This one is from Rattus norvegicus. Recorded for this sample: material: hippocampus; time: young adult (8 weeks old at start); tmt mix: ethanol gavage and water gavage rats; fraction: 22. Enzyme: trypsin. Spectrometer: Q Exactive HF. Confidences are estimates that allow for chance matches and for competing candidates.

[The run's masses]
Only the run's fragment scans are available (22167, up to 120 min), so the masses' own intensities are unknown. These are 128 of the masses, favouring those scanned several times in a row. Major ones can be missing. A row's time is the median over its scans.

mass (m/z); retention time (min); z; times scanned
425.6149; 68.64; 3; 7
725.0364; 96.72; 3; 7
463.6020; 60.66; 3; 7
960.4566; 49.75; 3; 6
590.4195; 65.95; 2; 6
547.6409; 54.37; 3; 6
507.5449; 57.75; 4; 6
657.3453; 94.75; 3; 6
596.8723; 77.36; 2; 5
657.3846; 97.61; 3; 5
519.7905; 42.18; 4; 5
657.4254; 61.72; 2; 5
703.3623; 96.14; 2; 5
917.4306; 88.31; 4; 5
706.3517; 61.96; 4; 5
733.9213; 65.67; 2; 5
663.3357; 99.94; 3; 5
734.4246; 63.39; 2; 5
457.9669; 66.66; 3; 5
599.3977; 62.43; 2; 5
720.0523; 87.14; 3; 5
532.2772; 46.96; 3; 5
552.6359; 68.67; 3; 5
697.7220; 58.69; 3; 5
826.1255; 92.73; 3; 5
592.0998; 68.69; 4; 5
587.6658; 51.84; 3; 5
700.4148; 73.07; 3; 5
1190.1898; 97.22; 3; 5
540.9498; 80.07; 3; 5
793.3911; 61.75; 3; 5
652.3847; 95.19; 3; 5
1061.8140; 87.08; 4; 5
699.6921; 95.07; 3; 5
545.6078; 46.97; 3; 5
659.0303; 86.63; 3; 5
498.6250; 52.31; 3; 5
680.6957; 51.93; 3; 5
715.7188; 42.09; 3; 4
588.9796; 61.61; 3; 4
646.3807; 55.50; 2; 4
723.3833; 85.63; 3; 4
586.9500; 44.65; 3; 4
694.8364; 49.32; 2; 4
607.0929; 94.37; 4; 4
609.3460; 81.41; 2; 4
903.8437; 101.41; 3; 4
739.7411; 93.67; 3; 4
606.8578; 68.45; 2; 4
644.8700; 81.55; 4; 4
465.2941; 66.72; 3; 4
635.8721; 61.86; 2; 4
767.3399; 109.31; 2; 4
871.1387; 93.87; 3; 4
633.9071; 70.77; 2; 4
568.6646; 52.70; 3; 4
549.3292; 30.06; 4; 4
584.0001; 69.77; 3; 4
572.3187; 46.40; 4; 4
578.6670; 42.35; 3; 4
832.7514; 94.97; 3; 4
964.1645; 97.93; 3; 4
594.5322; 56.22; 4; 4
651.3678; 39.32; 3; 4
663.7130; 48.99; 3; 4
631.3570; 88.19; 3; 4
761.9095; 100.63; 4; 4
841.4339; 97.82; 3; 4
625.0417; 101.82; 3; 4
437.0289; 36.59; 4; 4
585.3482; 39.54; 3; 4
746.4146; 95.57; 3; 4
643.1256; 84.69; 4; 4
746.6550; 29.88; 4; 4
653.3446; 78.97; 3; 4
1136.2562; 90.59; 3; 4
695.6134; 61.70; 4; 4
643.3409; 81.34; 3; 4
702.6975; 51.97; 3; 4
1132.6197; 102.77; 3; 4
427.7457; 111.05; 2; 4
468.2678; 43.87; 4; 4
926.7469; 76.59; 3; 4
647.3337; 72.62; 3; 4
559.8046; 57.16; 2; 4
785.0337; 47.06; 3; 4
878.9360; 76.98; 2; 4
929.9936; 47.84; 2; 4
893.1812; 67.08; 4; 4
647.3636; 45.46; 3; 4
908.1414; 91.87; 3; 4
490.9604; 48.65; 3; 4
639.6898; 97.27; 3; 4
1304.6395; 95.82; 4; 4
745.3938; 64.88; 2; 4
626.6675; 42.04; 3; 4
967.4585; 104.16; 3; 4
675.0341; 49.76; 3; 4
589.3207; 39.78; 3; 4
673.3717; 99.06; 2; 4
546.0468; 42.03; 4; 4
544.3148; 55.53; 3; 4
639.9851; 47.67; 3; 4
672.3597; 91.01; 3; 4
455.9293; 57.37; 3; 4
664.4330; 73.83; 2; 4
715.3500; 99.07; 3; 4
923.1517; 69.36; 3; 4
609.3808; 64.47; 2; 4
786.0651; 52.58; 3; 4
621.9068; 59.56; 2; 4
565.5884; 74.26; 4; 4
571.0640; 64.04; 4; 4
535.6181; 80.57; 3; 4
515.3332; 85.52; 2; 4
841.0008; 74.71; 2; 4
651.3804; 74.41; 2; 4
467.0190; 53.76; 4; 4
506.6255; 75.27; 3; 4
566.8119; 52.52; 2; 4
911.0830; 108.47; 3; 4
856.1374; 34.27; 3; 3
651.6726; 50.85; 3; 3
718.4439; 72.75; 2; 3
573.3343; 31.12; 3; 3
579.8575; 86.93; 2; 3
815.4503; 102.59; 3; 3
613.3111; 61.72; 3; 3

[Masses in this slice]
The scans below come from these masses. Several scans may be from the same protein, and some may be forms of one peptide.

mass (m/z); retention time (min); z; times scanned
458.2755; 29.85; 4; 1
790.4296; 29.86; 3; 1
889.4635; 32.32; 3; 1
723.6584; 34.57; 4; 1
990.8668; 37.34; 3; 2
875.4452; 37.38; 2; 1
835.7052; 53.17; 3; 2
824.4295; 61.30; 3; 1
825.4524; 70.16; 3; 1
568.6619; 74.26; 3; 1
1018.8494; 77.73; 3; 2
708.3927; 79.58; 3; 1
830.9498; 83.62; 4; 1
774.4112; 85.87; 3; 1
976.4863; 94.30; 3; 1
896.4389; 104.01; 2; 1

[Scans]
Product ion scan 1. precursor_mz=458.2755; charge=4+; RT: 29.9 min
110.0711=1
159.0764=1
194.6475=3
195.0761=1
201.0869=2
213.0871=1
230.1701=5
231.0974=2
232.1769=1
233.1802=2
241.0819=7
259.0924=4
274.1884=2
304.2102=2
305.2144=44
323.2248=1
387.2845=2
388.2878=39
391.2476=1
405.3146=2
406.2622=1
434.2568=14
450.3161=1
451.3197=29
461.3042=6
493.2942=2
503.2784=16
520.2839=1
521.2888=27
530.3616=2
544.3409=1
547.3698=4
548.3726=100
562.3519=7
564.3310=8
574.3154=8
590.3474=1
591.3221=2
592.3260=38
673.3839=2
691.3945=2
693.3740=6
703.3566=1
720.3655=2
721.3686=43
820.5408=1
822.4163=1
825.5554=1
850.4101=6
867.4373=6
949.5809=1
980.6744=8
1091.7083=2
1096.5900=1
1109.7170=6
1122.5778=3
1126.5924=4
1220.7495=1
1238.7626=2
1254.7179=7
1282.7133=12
Marked peaks:
| m/z | ion |
|---|---|
| 159.0764 | internal SA |
| 201.0869 | internal AE |
| 231.0974 | internal EE-CO |
| 241.0819 | internal EE-H2O |
| 259.0924 | internal EE |
| 305.2144 | whole tag |
| 406.2622 | a1+ |
| 434.2568 | b1+ |
| 451.3197 | y1+ |
| 493.2942 | a2+ |
| 503.2784 | b2-H2O+ |
| 521.2888 | b2+ |
| 530.3616 | y2-H2O+ |
| 544.3409 | internal EK(tmtpro)-H2O |
| 548.3726 | y2+ |
| 562.3519 | internal EK(tmtpro) |
| 564.3310 | a3+ |
| 574.3154 | b3-H2O+ |
| 592.3260 | b3+ |
| 673.3839 | internal EEK(tmtpro)-H2O |
| 691.3945 | internal EEK(tmtpro) |
| 693.3740 | a4+ |
| 703.3566 | b4-H2O+ |
| 721.3686 | b4+ |
| 822.4163 | a5+ |
| 850.4101 | b5+ |
| 980.6744 | y3+ |
| 1091.7083 | y4-H2O+ |
| 1109.7170 | y4+ |
| 1220.7495 | y5-H2O+ |
| 1238.7626 | y5+ |
| 1254.7179 | a6+ |
| 1282.7133 | b6+ |
Peptide: (tmtpro)-ESAEEK(tmtpro)PK(tmtpro)
Match probability: 0.99
Protein: Brain acid soluble protein 1 (Basp1, Q05175)

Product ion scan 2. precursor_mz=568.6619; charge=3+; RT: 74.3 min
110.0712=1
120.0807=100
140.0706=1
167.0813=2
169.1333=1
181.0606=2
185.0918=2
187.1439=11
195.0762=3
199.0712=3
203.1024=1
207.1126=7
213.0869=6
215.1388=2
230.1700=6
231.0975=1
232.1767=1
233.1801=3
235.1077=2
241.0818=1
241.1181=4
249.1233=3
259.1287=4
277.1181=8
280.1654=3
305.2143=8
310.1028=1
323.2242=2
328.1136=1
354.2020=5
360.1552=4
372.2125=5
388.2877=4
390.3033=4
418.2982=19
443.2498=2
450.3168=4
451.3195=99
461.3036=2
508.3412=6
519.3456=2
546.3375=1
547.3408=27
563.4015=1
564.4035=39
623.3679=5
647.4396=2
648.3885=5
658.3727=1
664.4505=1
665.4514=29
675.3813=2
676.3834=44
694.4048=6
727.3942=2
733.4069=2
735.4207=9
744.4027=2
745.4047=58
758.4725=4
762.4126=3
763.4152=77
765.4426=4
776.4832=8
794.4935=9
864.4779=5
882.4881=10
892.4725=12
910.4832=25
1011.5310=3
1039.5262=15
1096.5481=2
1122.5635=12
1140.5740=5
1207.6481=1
Marked peaks:
| m/z | ion |
|---|---|
| 120.0807 | imm(F) |
| 187.1439 | internal TL-CO |
| 203.1024 | internal ET-CO |
| 207.1126 | internal SF-CO |
| 213.0869 | internal ET-H2O |
| 215.1388 | internal TL |
| 231.0975 | internal ET |
| 235.1077 | internal SF |
| 249.1233 | internal FE-CO |
| 277.1181 | internal FE |
| 305.2143 | whole tag |
| 390.3033 | a1+ |
| 418.2982 | b1+ |
| 451.3195 | y1+ |
| 519.3456 | a2+ |
| 547.3408 | b2+ |
| 564.4035 | y2+ |
| 647.4396 | y3-H2O+ |
| 648.3885 | a3+ |
| 658.3727 | b3-H2O+ |
| 665.4514 | y3+ |
| 676.3834 | b3+ |
| 735.4207 | a4+ |
| 745.4047 | b4-H2O+ |
| 763.4152 | b4+ |
| 776.4832 | y4-H2O+ |
| 794.4935 | y4+ |
| 882.4881 | a5+ |
| 892.4725 | b5-H2O+ |
| 910.4832 | b5+ |
| 1011.5310 | a6+ |
| 1039.5262 | b6+ |
| 1122.5635 | b7-H2O+ |
| 1140.5740 | b7+ |
Peptide: (tmtpro)-LEESFETLK(tmtpro)
Match probability: 0.99
Protein: Transmembrane and coiled-coil domain family 1 (Tmcc1, D3ZH14)

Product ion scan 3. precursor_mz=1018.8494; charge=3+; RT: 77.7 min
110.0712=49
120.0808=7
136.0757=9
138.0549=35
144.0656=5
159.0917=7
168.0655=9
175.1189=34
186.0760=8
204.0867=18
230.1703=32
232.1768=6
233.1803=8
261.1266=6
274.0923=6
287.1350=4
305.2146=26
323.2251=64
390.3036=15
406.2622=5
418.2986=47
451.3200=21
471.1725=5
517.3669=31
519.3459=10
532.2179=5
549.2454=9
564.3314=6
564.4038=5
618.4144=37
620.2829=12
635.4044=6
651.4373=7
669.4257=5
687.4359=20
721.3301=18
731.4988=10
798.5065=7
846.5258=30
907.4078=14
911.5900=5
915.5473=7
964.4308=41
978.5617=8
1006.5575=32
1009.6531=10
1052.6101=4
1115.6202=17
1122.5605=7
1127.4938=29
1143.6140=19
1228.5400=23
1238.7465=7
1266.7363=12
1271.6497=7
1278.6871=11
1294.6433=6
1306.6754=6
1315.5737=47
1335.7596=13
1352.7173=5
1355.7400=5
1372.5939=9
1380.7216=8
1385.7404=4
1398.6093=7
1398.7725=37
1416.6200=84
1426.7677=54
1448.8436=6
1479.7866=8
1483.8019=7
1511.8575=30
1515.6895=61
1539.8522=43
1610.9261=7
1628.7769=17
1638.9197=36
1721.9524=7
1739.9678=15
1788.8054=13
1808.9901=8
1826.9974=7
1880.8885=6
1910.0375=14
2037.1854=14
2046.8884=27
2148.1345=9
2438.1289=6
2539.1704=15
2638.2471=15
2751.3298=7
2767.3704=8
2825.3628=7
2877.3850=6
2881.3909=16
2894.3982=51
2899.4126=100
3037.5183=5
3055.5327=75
Marked peaks:
| m/z | ion |
|---|---|
| 110.0712 | imm(H) |
| 159.0917 | imm(W) |
| 287.1350 | internal SAQ |
| 305.2146 | whole tag |
| 390.3036 | a1+ |
| 418.2986 | b1+ |
| 517.3669 | b2+ |
| 564.3314 | b8++ |
| 618.4144 | b3+ |
| 1315.5737 | y12+ |
| 1398.6093 | y13-H2O+ |
| 1416.6200 | y13+ |
| 1610.9261 | a14+ |
| 1638.9197 | b14+ |
| 1721.9524 | b15-H2O+ |
| 1739.9678 | b15+ |
| 1910.0375 | b17+ |
Peptide: (tmtpro)-LVTHTVATSAQPGATGLNEGEGDPWLE
Match probability: 0.50
Protein: Low-density lipoprotein receptor-related protein 11 (Lrp11, F1M753), if the peptide is right

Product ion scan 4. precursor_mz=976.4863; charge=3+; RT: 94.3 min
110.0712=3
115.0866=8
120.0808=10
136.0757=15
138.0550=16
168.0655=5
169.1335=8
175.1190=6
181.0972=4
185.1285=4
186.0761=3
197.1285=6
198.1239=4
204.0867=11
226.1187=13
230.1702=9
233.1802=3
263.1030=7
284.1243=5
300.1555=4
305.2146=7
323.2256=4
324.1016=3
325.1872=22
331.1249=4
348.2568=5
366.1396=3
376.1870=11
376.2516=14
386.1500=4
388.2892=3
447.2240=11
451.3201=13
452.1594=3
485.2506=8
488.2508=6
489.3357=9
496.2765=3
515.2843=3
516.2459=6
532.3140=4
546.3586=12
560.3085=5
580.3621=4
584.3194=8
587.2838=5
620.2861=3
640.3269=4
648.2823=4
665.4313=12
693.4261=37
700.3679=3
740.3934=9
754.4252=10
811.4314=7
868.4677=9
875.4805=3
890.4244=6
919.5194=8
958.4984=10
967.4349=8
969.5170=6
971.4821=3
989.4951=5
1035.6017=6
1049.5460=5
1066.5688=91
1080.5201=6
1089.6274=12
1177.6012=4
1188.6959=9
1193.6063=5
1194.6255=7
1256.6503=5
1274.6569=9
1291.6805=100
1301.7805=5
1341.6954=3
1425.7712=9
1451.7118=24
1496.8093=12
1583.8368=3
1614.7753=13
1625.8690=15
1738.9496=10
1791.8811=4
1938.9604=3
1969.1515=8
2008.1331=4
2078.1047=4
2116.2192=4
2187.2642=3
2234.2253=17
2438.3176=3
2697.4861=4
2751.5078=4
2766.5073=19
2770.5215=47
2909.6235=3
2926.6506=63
Marked peaks:
| m/z | ion |
|---|---|
| 120.0808 | imm(F) |
| 136.0757 | imm(Y) |
| 175.1190 | y1+ |
| 263.1030 | b2+ |
| 300.1555 | internal DIA |
| 325.1872 | internal PVQ |
| 331.1249 | internal SAGD |
| 376.1870 | b3+ |
| 386.1500 | internal C(cam)PQ |
| 447.2240 | b4+ |
| 452.1594 | internal QYC(cam) |
| 485.2506 | y3+ |
| 488.2508 | internal PVQY |
| 532.3140 | a5+ |
| 560.3085 | b5+ |
| 584.3194 | y4+ |
| 648.2823 | internal PVQYC(cam) |
| 700.3679 | b7-H2O+ |
| 754.4252 | y6+ |
| 868.4677 | y7+ |
| 890.4244 | b9+ |
| 969.5170 | y8+ |
| 971.4821 | b10-H2O+ |
| 989.4951 | b10+ |
| 1049.5460 | y9-NH3+ |
| 1066.5688 | y9+ |
| 1177.6012 | y10-NH3+ |
| 1194.6255 | y10+ |
| 1274.6569 | y11-NH3+ |
| 1291.6805 | y11+ |
| 1451.7118 | y12+ |
| 1614.7753 | y13+ |
| 1938.9604 | y16+ |
Peptide: FDIALSAGDVPVQYC(cam)PQPTNGIVYFR
Match probability: 0.99
Protein: Presequence protease, mitochondrial (Pitrm1, A0A0G2K6D5)

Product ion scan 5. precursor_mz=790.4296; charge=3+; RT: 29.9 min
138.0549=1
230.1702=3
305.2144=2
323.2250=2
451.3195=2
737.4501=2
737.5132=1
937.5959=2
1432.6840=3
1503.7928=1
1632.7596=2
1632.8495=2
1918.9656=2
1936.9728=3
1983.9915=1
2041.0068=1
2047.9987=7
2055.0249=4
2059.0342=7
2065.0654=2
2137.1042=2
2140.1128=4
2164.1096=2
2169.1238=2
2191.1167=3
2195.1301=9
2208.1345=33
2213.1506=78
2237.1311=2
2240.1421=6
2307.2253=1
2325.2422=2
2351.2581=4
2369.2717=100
Marked peaks:
| m/z | ion |
|---|---|
| 305.2144 | whole tag |
| 451.3195 | y1+ |
| 737.4501 | y4+ |
| 737.5132 | b1+ |
| 937.5959 | b3+ |
| 1432.6840 | y11+ |
| 1632.7596 | y13+ |
| 1632.8495 | b10+ |
| 1918.9656 | b13+ |
| 2369.2717 | prec+ |
Peptide: (tmtpro)-K(tmtpro)AEGAGTEEEGTQK(tmtpro) plus a sodium ion in place of a proton (+21.982 Da), site not determined
Match probability: 0.40
Protein: Brain acid soluble protein 1 (Basp1, Q05175), if the peptide is right

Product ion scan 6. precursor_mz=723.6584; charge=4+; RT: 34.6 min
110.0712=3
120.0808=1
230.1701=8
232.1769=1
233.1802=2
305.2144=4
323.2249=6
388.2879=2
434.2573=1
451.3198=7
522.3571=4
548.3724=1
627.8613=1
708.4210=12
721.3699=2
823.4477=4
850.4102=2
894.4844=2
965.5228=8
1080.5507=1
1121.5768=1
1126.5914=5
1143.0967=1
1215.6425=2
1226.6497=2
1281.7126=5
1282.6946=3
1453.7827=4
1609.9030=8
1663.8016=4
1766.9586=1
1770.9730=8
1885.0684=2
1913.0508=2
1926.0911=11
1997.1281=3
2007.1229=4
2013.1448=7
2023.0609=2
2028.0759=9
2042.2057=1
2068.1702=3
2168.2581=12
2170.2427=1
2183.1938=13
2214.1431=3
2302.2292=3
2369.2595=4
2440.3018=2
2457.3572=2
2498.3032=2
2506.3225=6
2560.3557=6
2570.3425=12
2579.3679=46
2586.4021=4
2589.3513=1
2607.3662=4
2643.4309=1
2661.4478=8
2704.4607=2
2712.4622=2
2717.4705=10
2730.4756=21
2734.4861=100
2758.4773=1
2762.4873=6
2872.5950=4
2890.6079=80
Against scan 1, this peptide measures about 1061.53 Da heavier. Recurring here: that scan's b1+, b4+, b5+ and y1+. Shifted by that mass: that scan's y2+ to 1609.9030 (y10+ here), y3+ to 2042.2057 (y11+ here).
Marked peaks:
| m/z | ion |
|---|---|
| 305.2144 | whole tag |
| 434.2573 | b1+ |
| 451.3198 | y1+ |
| 522.3571 | y2+ |
| 708.4210 | y4+ |
| 721.3699 | b4+ |
| 823.4477 | y5+ |
| 850.4102 | b5+ |
| 894.4844 | y6+ |
| 965.5228 | y7+ |
| 1080.5507 | y8+ |
| 1609.9030 | y10+ |
| 2042.2057 | y11+ |
Peptide: (tmtpro)-ESAEEK(tmtpro)PK(tmtpro)DAADGEAK(tmtpro)
Match probability: 0.90
Protein: Brain acid soluble protein 1 (Basp1, Q05175)

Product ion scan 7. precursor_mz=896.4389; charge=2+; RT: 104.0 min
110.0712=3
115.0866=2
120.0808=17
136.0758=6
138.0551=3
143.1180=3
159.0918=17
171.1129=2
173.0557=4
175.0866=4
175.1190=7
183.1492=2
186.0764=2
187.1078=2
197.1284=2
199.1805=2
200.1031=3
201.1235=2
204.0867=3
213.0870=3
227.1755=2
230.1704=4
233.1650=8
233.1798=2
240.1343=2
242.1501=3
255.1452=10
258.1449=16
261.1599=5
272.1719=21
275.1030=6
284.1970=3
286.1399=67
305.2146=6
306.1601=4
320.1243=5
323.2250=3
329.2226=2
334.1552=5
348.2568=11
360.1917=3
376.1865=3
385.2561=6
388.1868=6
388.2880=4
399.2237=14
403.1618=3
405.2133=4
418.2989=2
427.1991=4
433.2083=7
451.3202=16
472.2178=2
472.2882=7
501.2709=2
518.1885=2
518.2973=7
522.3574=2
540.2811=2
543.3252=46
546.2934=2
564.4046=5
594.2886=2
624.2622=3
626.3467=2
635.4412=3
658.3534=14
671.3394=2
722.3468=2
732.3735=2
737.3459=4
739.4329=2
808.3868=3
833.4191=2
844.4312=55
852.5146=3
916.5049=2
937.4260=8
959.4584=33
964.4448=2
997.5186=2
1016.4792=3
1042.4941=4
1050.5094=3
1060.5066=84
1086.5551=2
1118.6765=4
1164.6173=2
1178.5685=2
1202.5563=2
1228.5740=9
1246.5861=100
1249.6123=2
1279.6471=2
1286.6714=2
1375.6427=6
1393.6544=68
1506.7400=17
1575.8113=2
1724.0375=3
Marked peaks: -
Peptide: none found

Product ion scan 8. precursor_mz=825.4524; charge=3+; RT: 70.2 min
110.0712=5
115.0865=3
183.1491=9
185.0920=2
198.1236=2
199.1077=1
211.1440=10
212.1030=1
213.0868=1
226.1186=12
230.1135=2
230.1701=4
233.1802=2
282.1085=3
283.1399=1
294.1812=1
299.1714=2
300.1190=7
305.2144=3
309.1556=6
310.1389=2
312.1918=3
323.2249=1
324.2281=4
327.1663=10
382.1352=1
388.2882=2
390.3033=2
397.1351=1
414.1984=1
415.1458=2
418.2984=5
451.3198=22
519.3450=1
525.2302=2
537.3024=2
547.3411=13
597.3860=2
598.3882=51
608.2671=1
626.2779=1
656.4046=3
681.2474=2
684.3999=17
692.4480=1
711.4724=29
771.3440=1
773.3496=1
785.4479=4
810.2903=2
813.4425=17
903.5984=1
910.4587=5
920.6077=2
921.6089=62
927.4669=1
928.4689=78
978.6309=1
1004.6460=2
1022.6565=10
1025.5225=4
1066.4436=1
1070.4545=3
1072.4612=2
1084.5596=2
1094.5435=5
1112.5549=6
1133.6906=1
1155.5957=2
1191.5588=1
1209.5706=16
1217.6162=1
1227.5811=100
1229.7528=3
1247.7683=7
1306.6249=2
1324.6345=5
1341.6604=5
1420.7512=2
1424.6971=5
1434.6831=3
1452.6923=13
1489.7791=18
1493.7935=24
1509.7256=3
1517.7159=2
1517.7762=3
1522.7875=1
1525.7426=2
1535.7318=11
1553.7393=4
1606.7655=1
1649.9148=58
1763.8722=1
Marked peaks:
| m/z | ion |
|---|---|
| 110.0712 | imm(H) |
| 183.1491 | internal PL-CO |
| 185.0920 | internal PS |
| 198.1236 | internal PQ-CO |
| 199.1077 | internal TP |
| 211.1440 | internal PL |
| 212.1030 | internal QT-H2O |
| 213.0868 | internal DP |
| 226.1186 | internal PQ |
| 230.1135 | internal QT |
| 282.1085 | internal DPS-H2O |
| 294.1812 | internal TPL-H2O |
| 300.1190 | internal DPS |
| 305.2144 | whole tag |
| 309.1556 | internal PQT-H2O |
| 312.1918 | internal TPL |
| 324.2281 | internal PLI |
| 327.1663 | internal PQT |
| 382.1352 | internal HED |
| 390.3033 | a1+ |
| 415.1458 | internal DPSD |
| 418.2984 | b1+ |
| 451.3198 | y1+ |
| 519.3450 | a2+ |
| 525.2302 | internal PSDPQ |
| 537.3024 | internal PQTPL |
| 547.3411 | b2+ |
| 598.3882 | y2+ |
| 626.2779 | internal PSDPQT |
| 656.4046 | a3+ |
| 684.3999 | b3+ |
| 711.4724 | y3+ |
| 785.4479 | a4+ |
| 813.4425 | b4+ |
| 910.4587 | b5-H2O+ |
| 921.6089 | y5+ |
| 928.4689 | b5+ |
| 1004.6460 | y6-H2O+ |
| 1022.6565 | y6+ |
| 1025.5225 | b6+ |
| 1084.5596 | a7+ |
| 1094.5435 | b7-H2O+ |
| 1112.5549 | b7+ |
| 1133.6906 | y7-NH3+ |
| 1209.5706 | b8-H2O+ |
| 1227.5811 | b8+ |
| 1229.7528 | y8-H2O+ |
| 1247.7683 | y8+ |
| 1306.6249 | b9-H2O+ |
| 1324.6345 | b9+ |
| 1424.6971 | a10+ |
| 1434.6831 | b10-H2O+ |
| 1452.6923 | b10+ |
| 1525.7426 | a11+ |
| 1535.7318 | b11-H2O+ |
| 1553.7393 | b11+ |
| 1763.8722 | b13+ |
Peptide: (tmtpro)-LEHEDPSDPQTPLIFK(tmtpro)
Match probability: 0.99
Protein: Presequence protease, mitochondrial (Pitrm1, A0A0G2K6D5)

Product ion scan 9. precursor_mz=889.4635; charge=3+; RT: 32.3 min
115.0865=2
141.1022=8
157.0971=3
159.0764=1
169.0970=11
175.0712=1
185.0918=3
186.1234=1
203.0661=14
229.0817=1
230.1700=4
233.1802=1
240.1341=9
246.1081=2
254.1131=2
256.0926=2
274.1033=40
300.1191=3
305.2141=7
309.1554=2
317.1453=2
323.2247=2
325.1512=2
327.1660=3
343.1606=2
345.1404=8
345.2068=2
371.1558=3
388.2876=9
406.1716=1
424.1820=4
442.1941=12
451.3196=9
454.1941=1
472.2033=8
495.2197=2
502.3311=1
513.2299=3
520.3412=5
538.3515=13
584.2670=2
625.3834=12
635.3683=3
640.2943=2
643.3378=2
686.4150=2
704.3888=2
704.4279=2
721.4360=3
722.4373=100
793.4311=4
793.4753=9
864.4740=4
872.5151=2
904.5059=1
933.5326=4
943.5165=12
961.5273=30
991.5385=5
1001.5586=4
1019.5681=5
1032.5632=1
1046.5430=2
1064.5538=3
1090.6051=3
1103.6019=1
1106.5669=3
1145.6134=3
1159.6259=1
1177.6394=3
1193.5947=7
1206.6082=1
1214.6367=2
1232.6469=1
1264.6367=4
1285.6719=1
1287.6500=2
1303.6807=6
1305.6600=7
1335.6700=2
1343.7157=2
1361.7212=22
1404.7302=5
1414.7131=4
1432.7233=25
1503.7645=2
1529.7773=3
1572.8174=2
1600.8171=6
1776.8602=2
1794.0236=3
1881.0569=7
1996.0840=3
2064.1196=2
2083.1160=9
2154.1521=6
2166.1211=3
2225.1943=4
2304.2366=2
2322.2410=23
Marked peaks:
| m/z | ion |
|---|---|
| 141.1022 | internal AP-CO |
| 157.0971 | internal PS-CO |
| 159.0764 | internal AS |
| 169.0970 | internal AP |
| 175.0712 | a2+ |
| 185.0918 | internal PS |
| 203.0661 | b2+ |
| 240.1341 | internal AAP |
| 246.1081 | a3+ |
| 256.0926 | b3-H2O+ |
| 274.1033 | b3+ |
| 305.2141 | whole tag |
| 317.1453 | a4+ |
| 327.1660 | internal PAAS |
| 343.1606 | internal PSSA |
| 345.1404 | b4+ |
| 424.1820 | b5-H2O+ |
| 442.1941 | b5+ |
| 451.3196 | y1+ |
| 472.2033 | internal PSSAE |
| 495.2197 | b6-H2O+ |
| 513.2299 | b6+ |
| 520.3412 | y2-H2O+ |
| 538.3515 | y2+ |
| 584.2670 | b7+ |
| 625.3834 | y3+ |
| 635.3683 | internal DSK(tmtpro) |
| 704.4279 | y4-H2O+ |
| 722.4373 | y4+ |
| 793.4753 | y5+ |
| 872.5151 | y6-H2O+ |
| 1001.5586 | y7-H2O+ |
| 1019.5681 | y7+ |
| 1090.6051 | y8+ |
| 1159.6259 | y9-H2O+ |
| 1177.6394 | y9+ |
| 1287.6500 | b11-H2O+ |
| 1305.6600 | b11+ |
| 1343.7157 | y11-H2O+ |
| 1361.7212 | y11+ |
| 1776.8602 | b16+ |
| 1794.0236 | y12+ |
| 1881.0569 | y13+ |
| 1996.0840 | y14+ |
| 2083.1160 | y15+ |
| 2154.1521 | y16+ |
| 2225.1943 | y17+ |
| 2304.2366 | y18-H2O+ |
| 2322.2410 | y18+ |
Peptide: SDAAPAASDSK(tmtpro)PSSAEPAPSSK(tmtpro)
Match probability: 0.99
Protein: a variant or close relative of Brain acid soluble protein 1 (Basp1, Q05175)

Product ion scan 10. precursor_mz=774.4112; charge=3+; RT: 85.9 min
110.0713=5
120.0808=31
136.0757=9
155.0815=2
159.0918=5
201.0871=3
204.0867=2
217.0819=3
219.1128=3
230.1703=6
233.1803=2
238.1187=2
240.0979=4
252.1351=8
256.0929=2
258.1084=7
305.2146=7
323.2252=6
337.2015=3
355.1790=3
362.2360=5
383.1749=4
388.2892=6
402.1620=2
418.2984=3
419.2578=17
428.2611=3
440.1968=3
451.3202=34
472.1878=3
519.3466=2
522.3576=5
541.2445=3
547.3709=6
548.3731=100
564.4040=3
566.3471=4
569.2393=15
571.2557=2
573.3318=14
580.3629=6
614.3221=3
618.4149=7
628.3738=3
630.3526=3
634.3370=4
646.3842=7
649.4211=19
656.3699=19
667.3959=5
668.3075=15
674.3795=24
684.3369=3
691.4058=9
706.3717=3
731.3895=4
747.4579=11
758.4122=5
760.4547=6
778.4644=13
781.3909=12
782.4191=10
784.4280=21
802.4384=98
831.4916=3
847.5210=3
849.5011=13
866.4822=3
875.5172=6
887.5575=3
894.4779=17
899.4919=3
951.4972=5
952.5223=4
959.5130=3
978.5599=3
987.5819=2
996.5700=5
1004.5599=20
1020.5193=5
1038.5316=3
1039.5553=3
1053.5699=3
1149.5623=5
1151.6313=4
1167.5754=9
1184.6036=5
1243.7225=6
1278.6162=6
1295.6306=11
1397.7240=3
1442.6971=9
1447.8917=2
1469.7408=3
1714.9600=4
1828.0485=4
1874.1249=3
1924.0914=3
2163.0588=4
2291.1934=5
Marked peaks:
| m/z | ion |
|---|---|
| 120.0808 | imm(F) |
| 305.2146 | whole tag |
| 418.2984 | b1+ |
| 451.3202 | y1+ |
| 519.3466 | b2+ |
| 566.3471 | y2+ |
| 618.4149 | b3+ |
| 667.3959 | y3+ |
| 747.4579 | b4+ |
| 782.4191 | y4+ |
| 847.5210 | a5+ |
| 875.5172 | b5+ |
| 952.5223 | y6+ |
| 1004.5599 | b6+ |
| 1039.5553 | y7+ |
| 1151.6313 | b7+ |
Peptide: (tmtpro)-LTVEQEFMSGIDTDK(tmtpro)
Match probability: 0.99
Protein: Vacuolar protein sorting-associated protein 33A (Vps33a, Q63615)

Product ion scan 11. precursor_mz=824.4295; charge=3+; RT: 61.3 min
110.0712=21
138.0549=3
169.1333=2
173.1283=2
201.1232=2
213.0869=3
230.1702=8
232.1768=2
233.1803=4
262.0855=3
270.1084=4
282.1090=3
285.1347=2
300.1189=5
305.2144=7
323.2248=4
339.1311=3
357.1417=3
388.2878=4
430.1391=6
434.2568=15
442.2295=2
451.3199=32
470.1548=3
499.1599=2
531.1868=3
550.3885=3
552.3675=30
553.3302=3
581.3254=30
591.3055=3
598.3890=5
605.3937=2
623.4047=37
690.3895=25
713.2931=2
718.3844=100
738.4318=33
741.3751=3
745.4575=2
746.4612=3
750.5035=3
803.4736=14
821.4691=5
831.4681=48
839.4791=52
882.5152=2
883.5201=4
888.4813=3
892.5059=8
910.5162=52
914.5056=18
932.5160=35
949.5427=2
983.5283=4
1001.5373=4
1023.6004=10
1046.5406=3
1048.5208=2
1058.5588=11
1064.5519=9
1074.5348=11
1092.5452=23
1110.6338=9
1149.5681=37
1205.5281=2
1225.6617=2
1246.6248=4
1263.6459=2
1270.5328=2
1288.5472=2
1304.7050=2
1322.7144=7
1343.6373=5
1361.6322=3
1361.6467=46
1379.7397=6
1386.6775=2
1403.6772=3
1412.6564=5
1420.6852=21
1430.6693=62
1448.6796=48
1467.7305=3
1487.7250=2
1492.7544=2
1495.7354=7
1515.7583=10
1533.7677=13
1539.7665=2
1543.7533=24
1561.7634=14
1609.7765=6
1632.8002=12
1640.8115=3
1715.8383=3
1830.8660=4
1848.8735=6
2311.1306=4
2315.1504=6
Marked peaks:
| m/z | ion |
|---|---|
| 110.0712 | imm(H) |
| 173.1283 | internal SL-CO |
| 201.1232 | internal SL |
| 213.0869 | internal PD |
| 262.0855 | internal TC(cam) |
| 270.1084 | internal GPD |
| 282.1090 | internal PDS-H2O |
| 285.1347 | internal FH |
| 300.1189 | internal PDS |
| 305.2144 | whole tag |
| 357.1417 | internal GPDS |
| 430.1391 | internal C(cam)GPD |
| 434.2568 | b1+ |
| 451.3199 | y1+ |
| 552.3675 | y2+ |
| 553.3302 | a2+ |
| 581.3254 | b2+ |
| 605.3937 | y3-H2O+ |
| 623.4047 | y3+ |
| 690.3895 | a3+ |
| 718.3844 | b3+ |
| 738.4318 | y4+ |
| 803.4736 | a4+ |
| 821.4691 | y5-H2O+ |
| 831.4681 | b4+ |
| 839.4791 | y5+ |
| 892.5059 | y6-H2O+ |
| 910.5162 | y6+ |
| 914.5056 | b5-H2O+ |
| 932.5160 | b5+ |
| 1023.6004 | y7+ |
| 1064.5519 | a6+ |
| 1074.5348 | b6-H2O+ |
| 1092.5452 | b6+ |
| 1110.6338 | y8+ |
| 1149.5681 | b7+ |
| 1225.6617 | y9+ |
| 1246.6248 | b8+ |
| 1304.7050 | y10-H2O+ |
| 1322.7144 | y10+ |
| 1343.6373 | b9-H2O+ |
| 1361.6467 | b9+ |
| 1379.7397 | y11+ |
| 1420.6852 | a10+ |
| 1430.6693 | b10-H2O+ |
| 1448.6796 | b10+ |
| 1533.7677 | a11+ |
| 1539.7665 | y12+ |
| 1543.7533 | b11-H2O+ |
| 1561.7634 | b11+ |
| 1632.8002 | b12+ |
| 1640.8115 | y13+ |
| 1715.8383 | b13-H2O+ |
| 1830.8660 | b14-H2O+ |
| 1848.8735 | b14+ |
Peptide: (tmtpro)-EFHITC(cam)GPDSLATDATK(tmtpro)
Match probability: 0.99
Protein: Presequence protease, mitochondrial (Pitrm1, A0A0G2K6D5)

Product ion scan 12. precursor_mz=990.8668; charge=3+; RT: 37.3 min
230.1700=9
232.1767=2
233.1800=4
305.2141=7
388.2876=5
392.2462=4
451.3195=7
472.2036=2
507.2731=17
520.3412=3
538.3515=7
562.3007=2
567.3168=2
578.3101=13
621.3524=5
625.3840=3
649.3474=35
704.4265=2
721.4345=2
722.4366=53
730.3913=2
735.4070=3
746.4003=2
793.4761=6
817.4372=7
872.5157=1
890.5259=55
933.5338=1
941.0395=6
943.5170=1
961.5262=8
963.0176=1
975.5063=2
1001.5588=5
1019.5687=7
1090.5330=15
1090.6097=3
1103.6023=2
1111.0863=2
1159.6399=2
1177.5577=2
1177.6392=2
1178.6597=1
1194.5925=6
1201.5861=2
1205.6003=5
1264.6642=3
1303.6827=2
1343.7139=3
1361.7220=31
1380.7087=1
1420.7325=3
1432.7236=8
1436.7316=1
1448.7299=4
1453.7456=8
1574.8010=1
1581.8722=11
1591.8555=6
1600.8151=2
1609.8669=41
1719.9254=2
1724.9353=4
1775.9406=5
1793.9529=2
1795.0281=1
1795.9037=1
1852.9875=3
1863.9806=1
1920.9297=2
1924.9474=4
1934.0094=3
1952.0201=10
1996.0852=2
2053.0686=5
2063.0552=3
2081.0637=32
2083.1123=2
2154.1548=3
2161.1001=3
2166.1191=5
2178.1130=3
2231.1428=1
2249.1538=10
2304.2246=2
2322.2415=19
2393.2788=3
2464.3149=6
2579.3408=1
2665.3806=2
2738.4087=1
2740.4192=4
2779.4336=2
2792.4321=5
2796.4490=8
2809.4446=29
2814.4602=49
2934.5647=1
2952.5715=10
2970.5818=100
Relative to scan 9, the neutral mass is about 304.21 Da heavier. Shared peaks include scan 9's y7+, y8+, y9+, y11+, y14+, y15+, y16+ and y18+. Shifted by that mass: that scan's b2+ to 507.2731, b3+ to 578.3101, b4+ to 649.3474, b5+ to 746.4003, b6+ to 817.4372.
Marked peaks:
| m/z | ion |
|---|---|
| 305.2141 | whole tag |
| 392.2462 | b1+ |
| 451.3195 | y1+ |
| 472.2036 | internal PSSAE |
| 507.2731 | b2+ |
| 520.3412 | y2-H2O+ |
| 538.3515 | y2+ |
| 578.3101 | b3+ |
| 621.3524 | a4+ |
| 625.3840 | y3+ |
| 649.3474 | b4+ |
| 704.4265 | y4-H2O+ |
| 722.4366 | y4+ |
| 746.4003 | b5+ |
| 793.4761 | y5+ |
| 817.4372 | b6+ |
| 872.5157 | y6-H2O+ |
| 890.5259 | y6+ |
| 941.0395 | y13++ |
| 975.5063 | b8+ |
| 1001.5588 | y7-H2O+ |
| 1019.5687 | y7+ |
| 1090.5330 | b9+ |
| 1090.6097 | y8+ |
| 1177.5577 | b10+ |
| 1177.6392 | y9+ |
| 1264.6642 | y10+ |
| 1343.7139 | y11-H2O+ |
| 1361.7220 | y11+ |
| 1581.8722 | a11+ |
| 1591.8555 | b11-H2O+ |
| 1609.8669 | b11+ |
| 1775.9406 | b13-H2O+ |
| 1793.9529 | b13+ |
| 1934.0094 | b15-H2O+ |
| 1952.0201 | b15+ |
| 1996.0852 | y14+ |
| 2053.0686 | a16+ |
| 2063.0552 | b16-H2O+ |
| 2081.0637 | b16+ |
| 2083.1123 | y15+ |
| 2154.1548 | y16+ |
| 2161.1001 | b17-NH3+ |
| 2178.1130 | b17+ |
| 2231.1428 | b18-H2O+ |
| 2249.1538 | b18+ |
| 2304.2246 | y18-H2O+ |
| 2322.2415 | y18+ |
| 2393.2788 | y19+ |
| 2464.3149 | y20+ |
| 2579.3408 | y21+ |
| 2970.5818 | prec+ |
Peptide: (tmtpro)-SDAAPAASDSK(tmtpro)PSSAEPAPSSK(tmtpro)
Match probability: 0.99
Protein: a variant or close relative of Brain acid soluble protein 1 (Basp1, Q05175)

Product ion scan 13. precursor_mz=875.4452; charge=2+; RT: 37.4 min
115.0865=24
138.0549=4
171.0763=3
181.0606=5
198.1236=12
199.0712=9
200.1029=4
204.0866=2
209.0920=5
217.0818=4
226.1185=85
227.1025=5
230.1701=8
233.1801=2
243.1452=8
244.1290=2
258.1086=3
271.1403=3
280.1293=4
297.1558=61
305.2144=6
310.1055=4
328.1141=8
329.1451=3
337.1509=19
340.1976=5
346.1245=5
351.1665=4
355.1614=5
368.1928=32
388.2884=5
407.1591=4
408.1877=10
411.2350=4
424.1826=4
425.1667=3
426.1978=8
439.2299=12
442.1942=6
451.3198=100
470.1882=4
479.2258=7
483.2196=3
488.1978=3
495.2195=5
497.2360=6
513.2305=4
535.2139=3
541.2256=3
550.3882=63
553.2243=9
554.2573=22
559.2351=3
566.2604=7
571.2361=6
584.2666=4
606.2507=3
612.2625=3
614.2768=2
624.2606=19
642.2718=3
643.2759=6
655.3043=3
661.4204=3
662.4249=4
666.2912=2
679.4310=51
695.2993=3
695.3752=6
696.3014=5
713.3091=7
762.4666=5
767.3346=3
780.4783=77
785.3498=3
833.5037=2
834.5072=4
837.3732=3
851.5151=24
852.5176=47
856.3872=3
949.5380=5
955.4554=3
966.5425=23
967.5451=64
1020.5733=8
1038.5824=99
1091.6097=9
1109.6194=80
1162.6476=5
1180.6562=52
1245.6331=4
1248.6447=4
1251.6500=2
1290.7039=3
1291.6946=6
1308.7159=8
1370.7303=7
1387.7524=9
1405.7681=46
Marked peaks:
| m/z | ion |
|---|---|
| 199.0712 | b2-H2O+ |
| 217.0818 | b2+ |
| 258.1086 | internal AAD |
| 271.1403 | internal QAA |
| 297.1558 | internal PQA |
| 305.2144 | whole tag |
| 328.1141 | b3-H2O+ |
| 329.1451 | internal AAAD |
| 337.1509 | internal EPQ-H2O |
| 346.1245 | b3+ |
| 355.1614 | internal EPQ |
| 368.1928 | internal PQAA |
| 425.1667 | b4-H2O+ |
| 426.1978 | internal EPQA |
| 439.2299 | internal PQAAA |
| 442.1942 | internal SEPQ |
| 451.3198 | y1+ |
| 550.3882 | y2+ |
| 553.2243 | b5-H2O+ |
| 554.2573 | internal PQAAAD |
| 571.2361 | b5+ |
| 614.2768 | a6+ |
| 624.2606 | b6-H2O+ |
| 642.2718 | b6+ |
| 661.4204 | y3-H2O+ |
| 679.4310 | y3+ |
| 695.2993 | b7-H2O+ |
| 713.3091 | b7+ |
| 762.4666 | y4-H2O+ |
| 780.4783 | y4+ |
| 833.5037 | y5-H2O+ |
| 851.5151 | y5+ |
| 966.5425 | y6+ |
Peptide: ESEPQAAADATEVK(tmtpro)
Match probability: 0.99
Protein: Brain acid soluble protein 1 (Basp1, Q05175)

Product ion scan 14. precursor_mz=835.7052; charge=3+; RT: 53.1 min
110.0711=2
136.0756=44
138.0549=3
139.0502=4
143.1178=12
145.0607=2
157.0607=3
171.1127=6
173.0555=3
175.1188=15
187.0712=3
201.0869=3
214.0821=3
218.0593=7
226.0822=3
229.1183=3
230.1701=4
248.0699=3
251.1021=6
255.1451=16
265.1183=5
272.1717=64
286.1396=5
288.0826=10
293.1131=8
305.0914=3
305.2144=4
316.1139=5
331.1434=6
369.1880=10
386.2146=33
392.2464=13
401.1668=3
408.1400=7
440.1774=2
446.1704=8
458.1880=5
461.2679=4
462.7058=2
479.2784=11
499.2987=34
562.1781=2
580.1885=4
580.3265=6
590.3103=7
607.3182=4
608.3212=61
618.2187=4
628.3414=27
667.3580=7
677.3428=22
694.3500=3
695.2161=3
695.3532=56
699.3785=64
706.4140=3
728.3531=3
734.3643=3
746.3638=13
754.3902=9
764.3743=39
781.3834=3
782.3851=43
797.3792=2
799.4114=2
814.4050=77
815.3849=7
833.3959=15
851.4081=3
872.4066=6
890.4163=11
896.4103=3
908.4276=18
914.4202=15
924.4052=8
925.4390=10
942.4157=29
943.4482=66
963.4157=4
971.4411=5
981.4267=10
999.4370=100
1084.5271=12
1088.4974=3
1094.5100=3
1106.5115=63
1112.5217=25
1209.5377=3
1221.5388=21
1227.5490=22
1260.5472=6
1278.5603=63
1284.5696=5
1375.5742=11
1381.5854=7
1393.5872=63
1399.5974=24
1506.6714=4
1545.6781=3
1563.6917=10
Marked peaks:
| m/z | ion |
|---|---|
| 136.0756 | imm(Y) |
| 143.1178 | internal GL-CO |
| 145.0607 | internal DG-CO |
| 171.1127 | internal GL |
| 173.0555 | internal DG |
| 175.1188 | y1+ |
| 187.0712 | internal DA |
| 201.0869 | internal AE |
| 218.0593 | internal C(cam)G |
| 229.1183 | internal LD |
| 248.0699 | internal SC(cam) |
| 255.1451 | y2-NH3+ |
| 265.1183 | internal YE-CO |
| 272.1717 | y2+ |
| 286.1396 | internal GLD |
| 288.0826 | internal DGD |
| 293.1131 | internal YE |
| 305.0914 | internal SC(cam)G |
| 305.2144 | whole tag |
| 316.1139 | internal EDA |
| 331.1434 | internal C(cam)GL |
| 369.1880 | y3-NH3+ |
| 386.2146 | y3+ |
| 392.2464 | b1+ |
| 401.1668 | internal LDGD |
| 408.1400 | internal DYE |
| 446.1704 | internal C(cam)GLD |
| 461.2679 | b2-H2O+ |
| 479.2784 | b2+ |
| 499.2987 | y4+ |
| 580.3265 | a3+ |
| 590.3103 | b3-H2O+ |
| 608.3212 | b3+ |
| 628.3414 | y5+ |
| 667.3580 | a4+ |
| 677.3428 | b4-H2O+ |
| 695.3532 | b4+ |
| 699.3785 | y6+ |
| 754.3902 | a5+ |
| 764.3743 | b5-H2O+ |
| 782.3851 | b5+ |
| 797.3792 | y7-NH3+ |
| 814.4050 | y7+ |
| 914.4202 | a6+ |
| 924.4052 | b6-H2O+ |
| 925.4390 | y8-H2O+ |
| 942.4157 | b6+ |
| 943.4482 | y8+ |
| 971.4411 | a7+ |
| 981.4267 | b7-H2O+ |
| 999.4370 | b7+ |
| 1084.5271 | a8+ |
| 1088.4974 | y9-H2O+ |
| 1094.5100 | b8-H2O+ |
| 1106.5115 | y9+ |
| 1112.5217 | b8+ |
| 1209.5377 | b9-H2O+ |
| 1221.5388 | y10+ |
| 1227.5490 | b9+ |
| 1260.5472 | y11-H2O+ |
| 1278.5603 | y11+ |
| 1284.5696 | b10+ |
| 1375.5742 | y12-H2O+ |
| 1381.5854 | b11-H2O+ |
| 1393.5872 | y12+ |
| 1399.5974 | b11+ |
| 1506.6714 | y13+ |
| 1545.6781 | y14-H2O+ |
| 1563.6917 | y14+ |
Peptide: (tmtpro)-SSESSC(cam)GLDGDYEDAELNPR
Match probability: 0.99
Protein: Breakpoint cluster region protein (Bcr, F1LXF1)

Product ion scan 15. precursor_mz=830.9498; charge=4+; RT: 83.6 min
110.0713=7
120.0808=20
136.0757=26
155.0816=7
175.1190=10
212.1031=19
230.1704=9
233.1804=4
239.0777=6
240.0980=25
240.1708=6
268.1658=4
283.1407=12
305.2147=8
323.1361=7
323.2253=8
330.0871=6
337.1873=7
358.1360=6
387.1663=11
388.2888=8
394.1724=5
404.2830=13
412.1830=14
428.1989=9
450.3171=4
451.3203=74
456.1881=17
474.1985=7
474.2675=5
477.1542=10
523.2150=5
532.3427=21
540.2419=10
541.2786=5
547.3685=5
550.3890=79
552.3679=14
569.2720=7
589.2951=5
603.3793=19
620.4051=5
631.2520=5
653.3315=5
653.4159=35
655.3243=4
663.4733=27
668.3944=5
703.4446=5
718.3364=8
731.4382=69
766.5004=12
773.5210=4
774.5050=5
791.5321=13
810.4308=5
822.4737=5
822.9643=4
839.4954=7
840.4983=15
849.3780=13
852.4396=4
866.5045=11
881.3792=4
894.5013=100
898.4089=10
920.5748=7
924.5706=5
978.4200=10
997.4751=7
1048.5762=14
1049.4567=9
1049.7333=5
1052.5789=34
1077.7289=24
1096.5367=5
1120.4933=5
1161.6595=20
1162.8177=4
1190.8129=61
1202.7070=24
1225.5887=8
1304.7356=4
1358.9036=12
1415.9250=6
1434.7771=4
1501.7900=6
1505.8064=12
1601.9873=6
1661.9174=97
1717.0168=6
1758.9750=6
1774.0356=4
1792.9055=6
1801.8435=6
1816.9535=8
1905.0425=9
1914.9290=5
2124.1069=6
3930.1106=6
Marked peaks:
| m/z | ion |
|---|---|
| 136.0757 | imm(Y) |
| 268.1658 | internal PGI |
| 283.1407 | internal PNA |
| 305.2147 | whole tag |
| 358.1360 | internal NNE |
| 404.2830 | b1+ |
| 412.1830 | internal EPNA |
| 428.1989 | internal PGIC(cam) |
| 451.3203 | y1+ |
| 532.3427 | b2+ |
| 540.2419 | internal PNAEQ |
| 541.2786 | internal PGIC(cam)I |
| 550.3890 | y2+ |
| 603.3793 | b3+ |
| 655.3243 | internal PGIC(cam)IN |
| 663.4733 | y3+ |
| 703.4446 | a4+ |
| 731.4382 | b4+ |
| 773.5210 | y4-H2O+ |
| 774.5050 | y4-NH3+ |
| 791.5321 | y4+ |
| 866.5045 | a5+ |
| 894.5013 | b5+ |
| 920.5748 | y5+ |
| 1048.5762 | b7+ |
| 1161.6595 | b8+ |
| 1202.7070 | y8+ |
| 1434.7771 | b10+ |
Peptide: (tmtpro)-VQAQYPGIC(cam)INNEVVEPNAEQIVK(tmtpro)
Match probability: 0.99
Protein: Histamine N-methyltransferase (Hnmt, Q01984)

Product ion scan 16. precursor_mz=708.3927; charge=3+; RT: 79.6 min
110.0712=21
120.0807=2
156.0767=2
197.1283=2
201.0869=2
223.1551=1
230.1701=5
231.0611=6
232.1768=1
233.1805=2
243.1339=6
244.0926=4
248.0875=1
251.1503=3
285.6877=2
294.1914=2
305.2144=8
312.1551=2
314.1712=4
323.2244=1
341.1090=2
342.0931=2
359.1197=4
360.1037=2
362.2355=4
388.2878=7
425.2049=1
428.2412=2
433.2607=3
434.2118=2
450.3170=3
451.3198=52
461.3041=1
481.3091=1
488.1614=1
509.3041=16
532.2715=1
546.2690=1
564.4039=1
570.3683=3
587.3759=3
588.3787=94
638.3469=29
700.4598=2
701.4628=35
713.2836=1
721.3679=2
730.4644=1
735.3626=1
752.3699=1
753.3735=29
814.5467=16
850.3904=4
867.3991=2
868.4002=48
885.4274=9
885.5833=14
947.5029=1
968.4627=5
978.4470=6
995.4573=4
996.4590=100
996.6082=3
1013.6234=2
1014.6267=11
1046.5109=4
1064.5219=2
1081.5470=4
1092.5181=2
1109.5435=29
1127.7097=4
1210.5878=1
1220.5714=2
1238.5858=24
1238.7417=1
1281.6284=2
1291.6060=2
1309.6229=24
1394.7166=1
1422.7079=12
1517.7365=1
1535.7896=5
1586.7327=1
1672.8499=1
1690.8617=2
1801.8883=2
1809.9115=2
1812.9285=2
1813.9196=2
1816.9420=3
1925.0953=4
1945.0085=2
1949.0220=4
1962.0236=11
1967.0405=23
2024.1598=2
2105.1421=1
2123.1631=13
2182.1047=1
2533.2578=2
Marked peaks:
| m/z | ion |
|---|---|
| 110.0712 | imm(H) |
| 120.0807 | imm(F) |
| 201.0869 | internal EA |
| 223.1551 | internal LH-CO |
| 231.0611 | internal DD |
| 243.1339 | internal IE |
| 244.0926 | internal DQ |
| 251.1503 | internal LH |
| 305.2144 | whole tag |
| 314.1712 | internal IEA |
| 342.0931 | internal EDD-H2O |
| 359.1197 | internal DDQ |
| 360.1037 | internal EDD |
| 362.2355 | b1+ |
| 451.3198 | y1+ |
| 481.3091 | a2+ |
| 488.1614 | internal EDDQ |
| 509.3041 | b2+ |
| 570.3683 | y2-H2O+ |
| 588.3787 | y2+ |
| 638.3469 | b3+ |
| 701.4628 | y3+ |
| 735.3626 | b4-H2O+ |
| 753.3735 | b4+ |
| 814.5467 | y4+ |
| 850.3904 | b5-H2O+ |
| 868.4002 | b5+ |
| 885.5833 | y5+ |
| 968.4627 | a6+ |
| 978.4470 | b6-H2O+ |
| 996.4590 | b6+ |
| 996.6082 | y6-H2O+ |
| 1014.6267 | y6+ |
| 1081.5470 | a7+ |
| 1092.5181 | b7-NH3+ |
| 1109.5435 | b7+ |
| 1127.7097 | y7+ |
| 1210.5878 | a8+ |
| 1220.5714 | b8-H2O+ |
| 1238.5858 | b8+ |
| 1238.7417 | y8-NH3+ |
| 1281.6284 | a9+ |
| 1291.6060 | b9-H2O+ |
| 1309.6229 | b9+ |
| 1394.7166 | a10+ |
| 1422.7079 | b10+ |
| 1535.7896 | b11+ |
| 1672.8499 | b12+ |
| 2123.1631 | prec+ |
Peptide: (tmtpro)-GFEDDQIEALLHK(tmtpro)
Match probability: 0.99
Protein: Presequence protease, mitochondrial (Pitrm1, A0A0G2K6D5)

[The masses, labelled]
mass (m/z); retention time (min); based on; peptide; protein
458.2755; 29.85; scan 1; (tmtpro)-ESAEEK(tmtpro)PK(tmtpro); Basp1
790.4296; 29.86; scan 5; (tmtpro)-K(tmtpro)AEGAGTEEEGTQK(tmtpro) plus a sodium ion in place of a proton (+21.982 Da), site not determined (only a guess); Basp1, if the peptide is right
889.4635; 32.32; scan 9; SDAAPAASDSK(tmtpro)PSSAEPAPSSK(tmtpro); a variant or close relative of Basp1
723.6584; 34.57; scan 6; (tmtpro)-ESAEEK(tmtpro)PK(tmtpro)DAADGEAK(tmtpro); Basp1
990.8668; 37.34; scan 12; (tmtpro)-SDAAPAASDSK(tmtpro)PSSAEPAPSSK(tmtpro); a variant or close relative of Basp1
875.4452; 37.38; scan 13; ESEPQAAADATEVK(tmtpro); Basp1
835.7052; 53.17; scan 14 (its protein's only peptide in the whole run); (tmtpro)-SSESSC(cam)GLDGDYEDAELNPR; Bcr (rests on one peptide)
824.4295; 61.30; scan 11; (tmtpro)-EFHITC(cam)GPDSLATDATK(tmtpro); Pitrm1
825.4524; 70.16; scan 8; (tmtpro)-LEHEDPSDPQTPLIFK(tmtpro); Pitrm1
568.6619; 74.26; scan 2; (tmtpro)-LEESFETLK(tmtpro); Tmcc1
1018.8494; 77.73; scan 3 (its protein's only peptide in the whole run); (tmtpro)-LVTHTVATSAQPGATGLNEGEGDPWLE (uncertain); Lrp11, if the peptide is right (rests on one peptide)
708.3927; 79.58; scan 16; (tmtpro)-GFEDDQIEALLHK(tmtpro); Pitrm1
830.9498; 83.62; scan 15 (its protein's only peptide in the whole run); (tmtpro)-VQAQYPGIC(cam)INNEVVEPNAEQIVK(tmtpro); Hnmt (rests on one peptide)
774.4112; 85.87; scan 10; (tmtpro)-LTVEQEFMSGIDTDK(tmtpro); Vps33a
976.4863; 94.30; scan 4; FDIALSAGDVPVQYC(cam)PQPTNGIVYFR; Pitrm1
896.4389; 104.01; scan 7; unlabelled; -

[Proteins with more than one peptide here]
- Scans 1, 6, 9, 12 and 13: 4 peptides of Brain acid soluble protein 1 (Basp1, Q05175) or of its close relatives. Scan 5 may belong here too.
- Scans 4, 8, 11 and 16: 4 peptides of Presequence protease, mitochondrial (Pitrm1, A0A0G2K6D5). These scans cover residues 183-198, 307-323, 418-430 and 573-598 of its 1035 residues.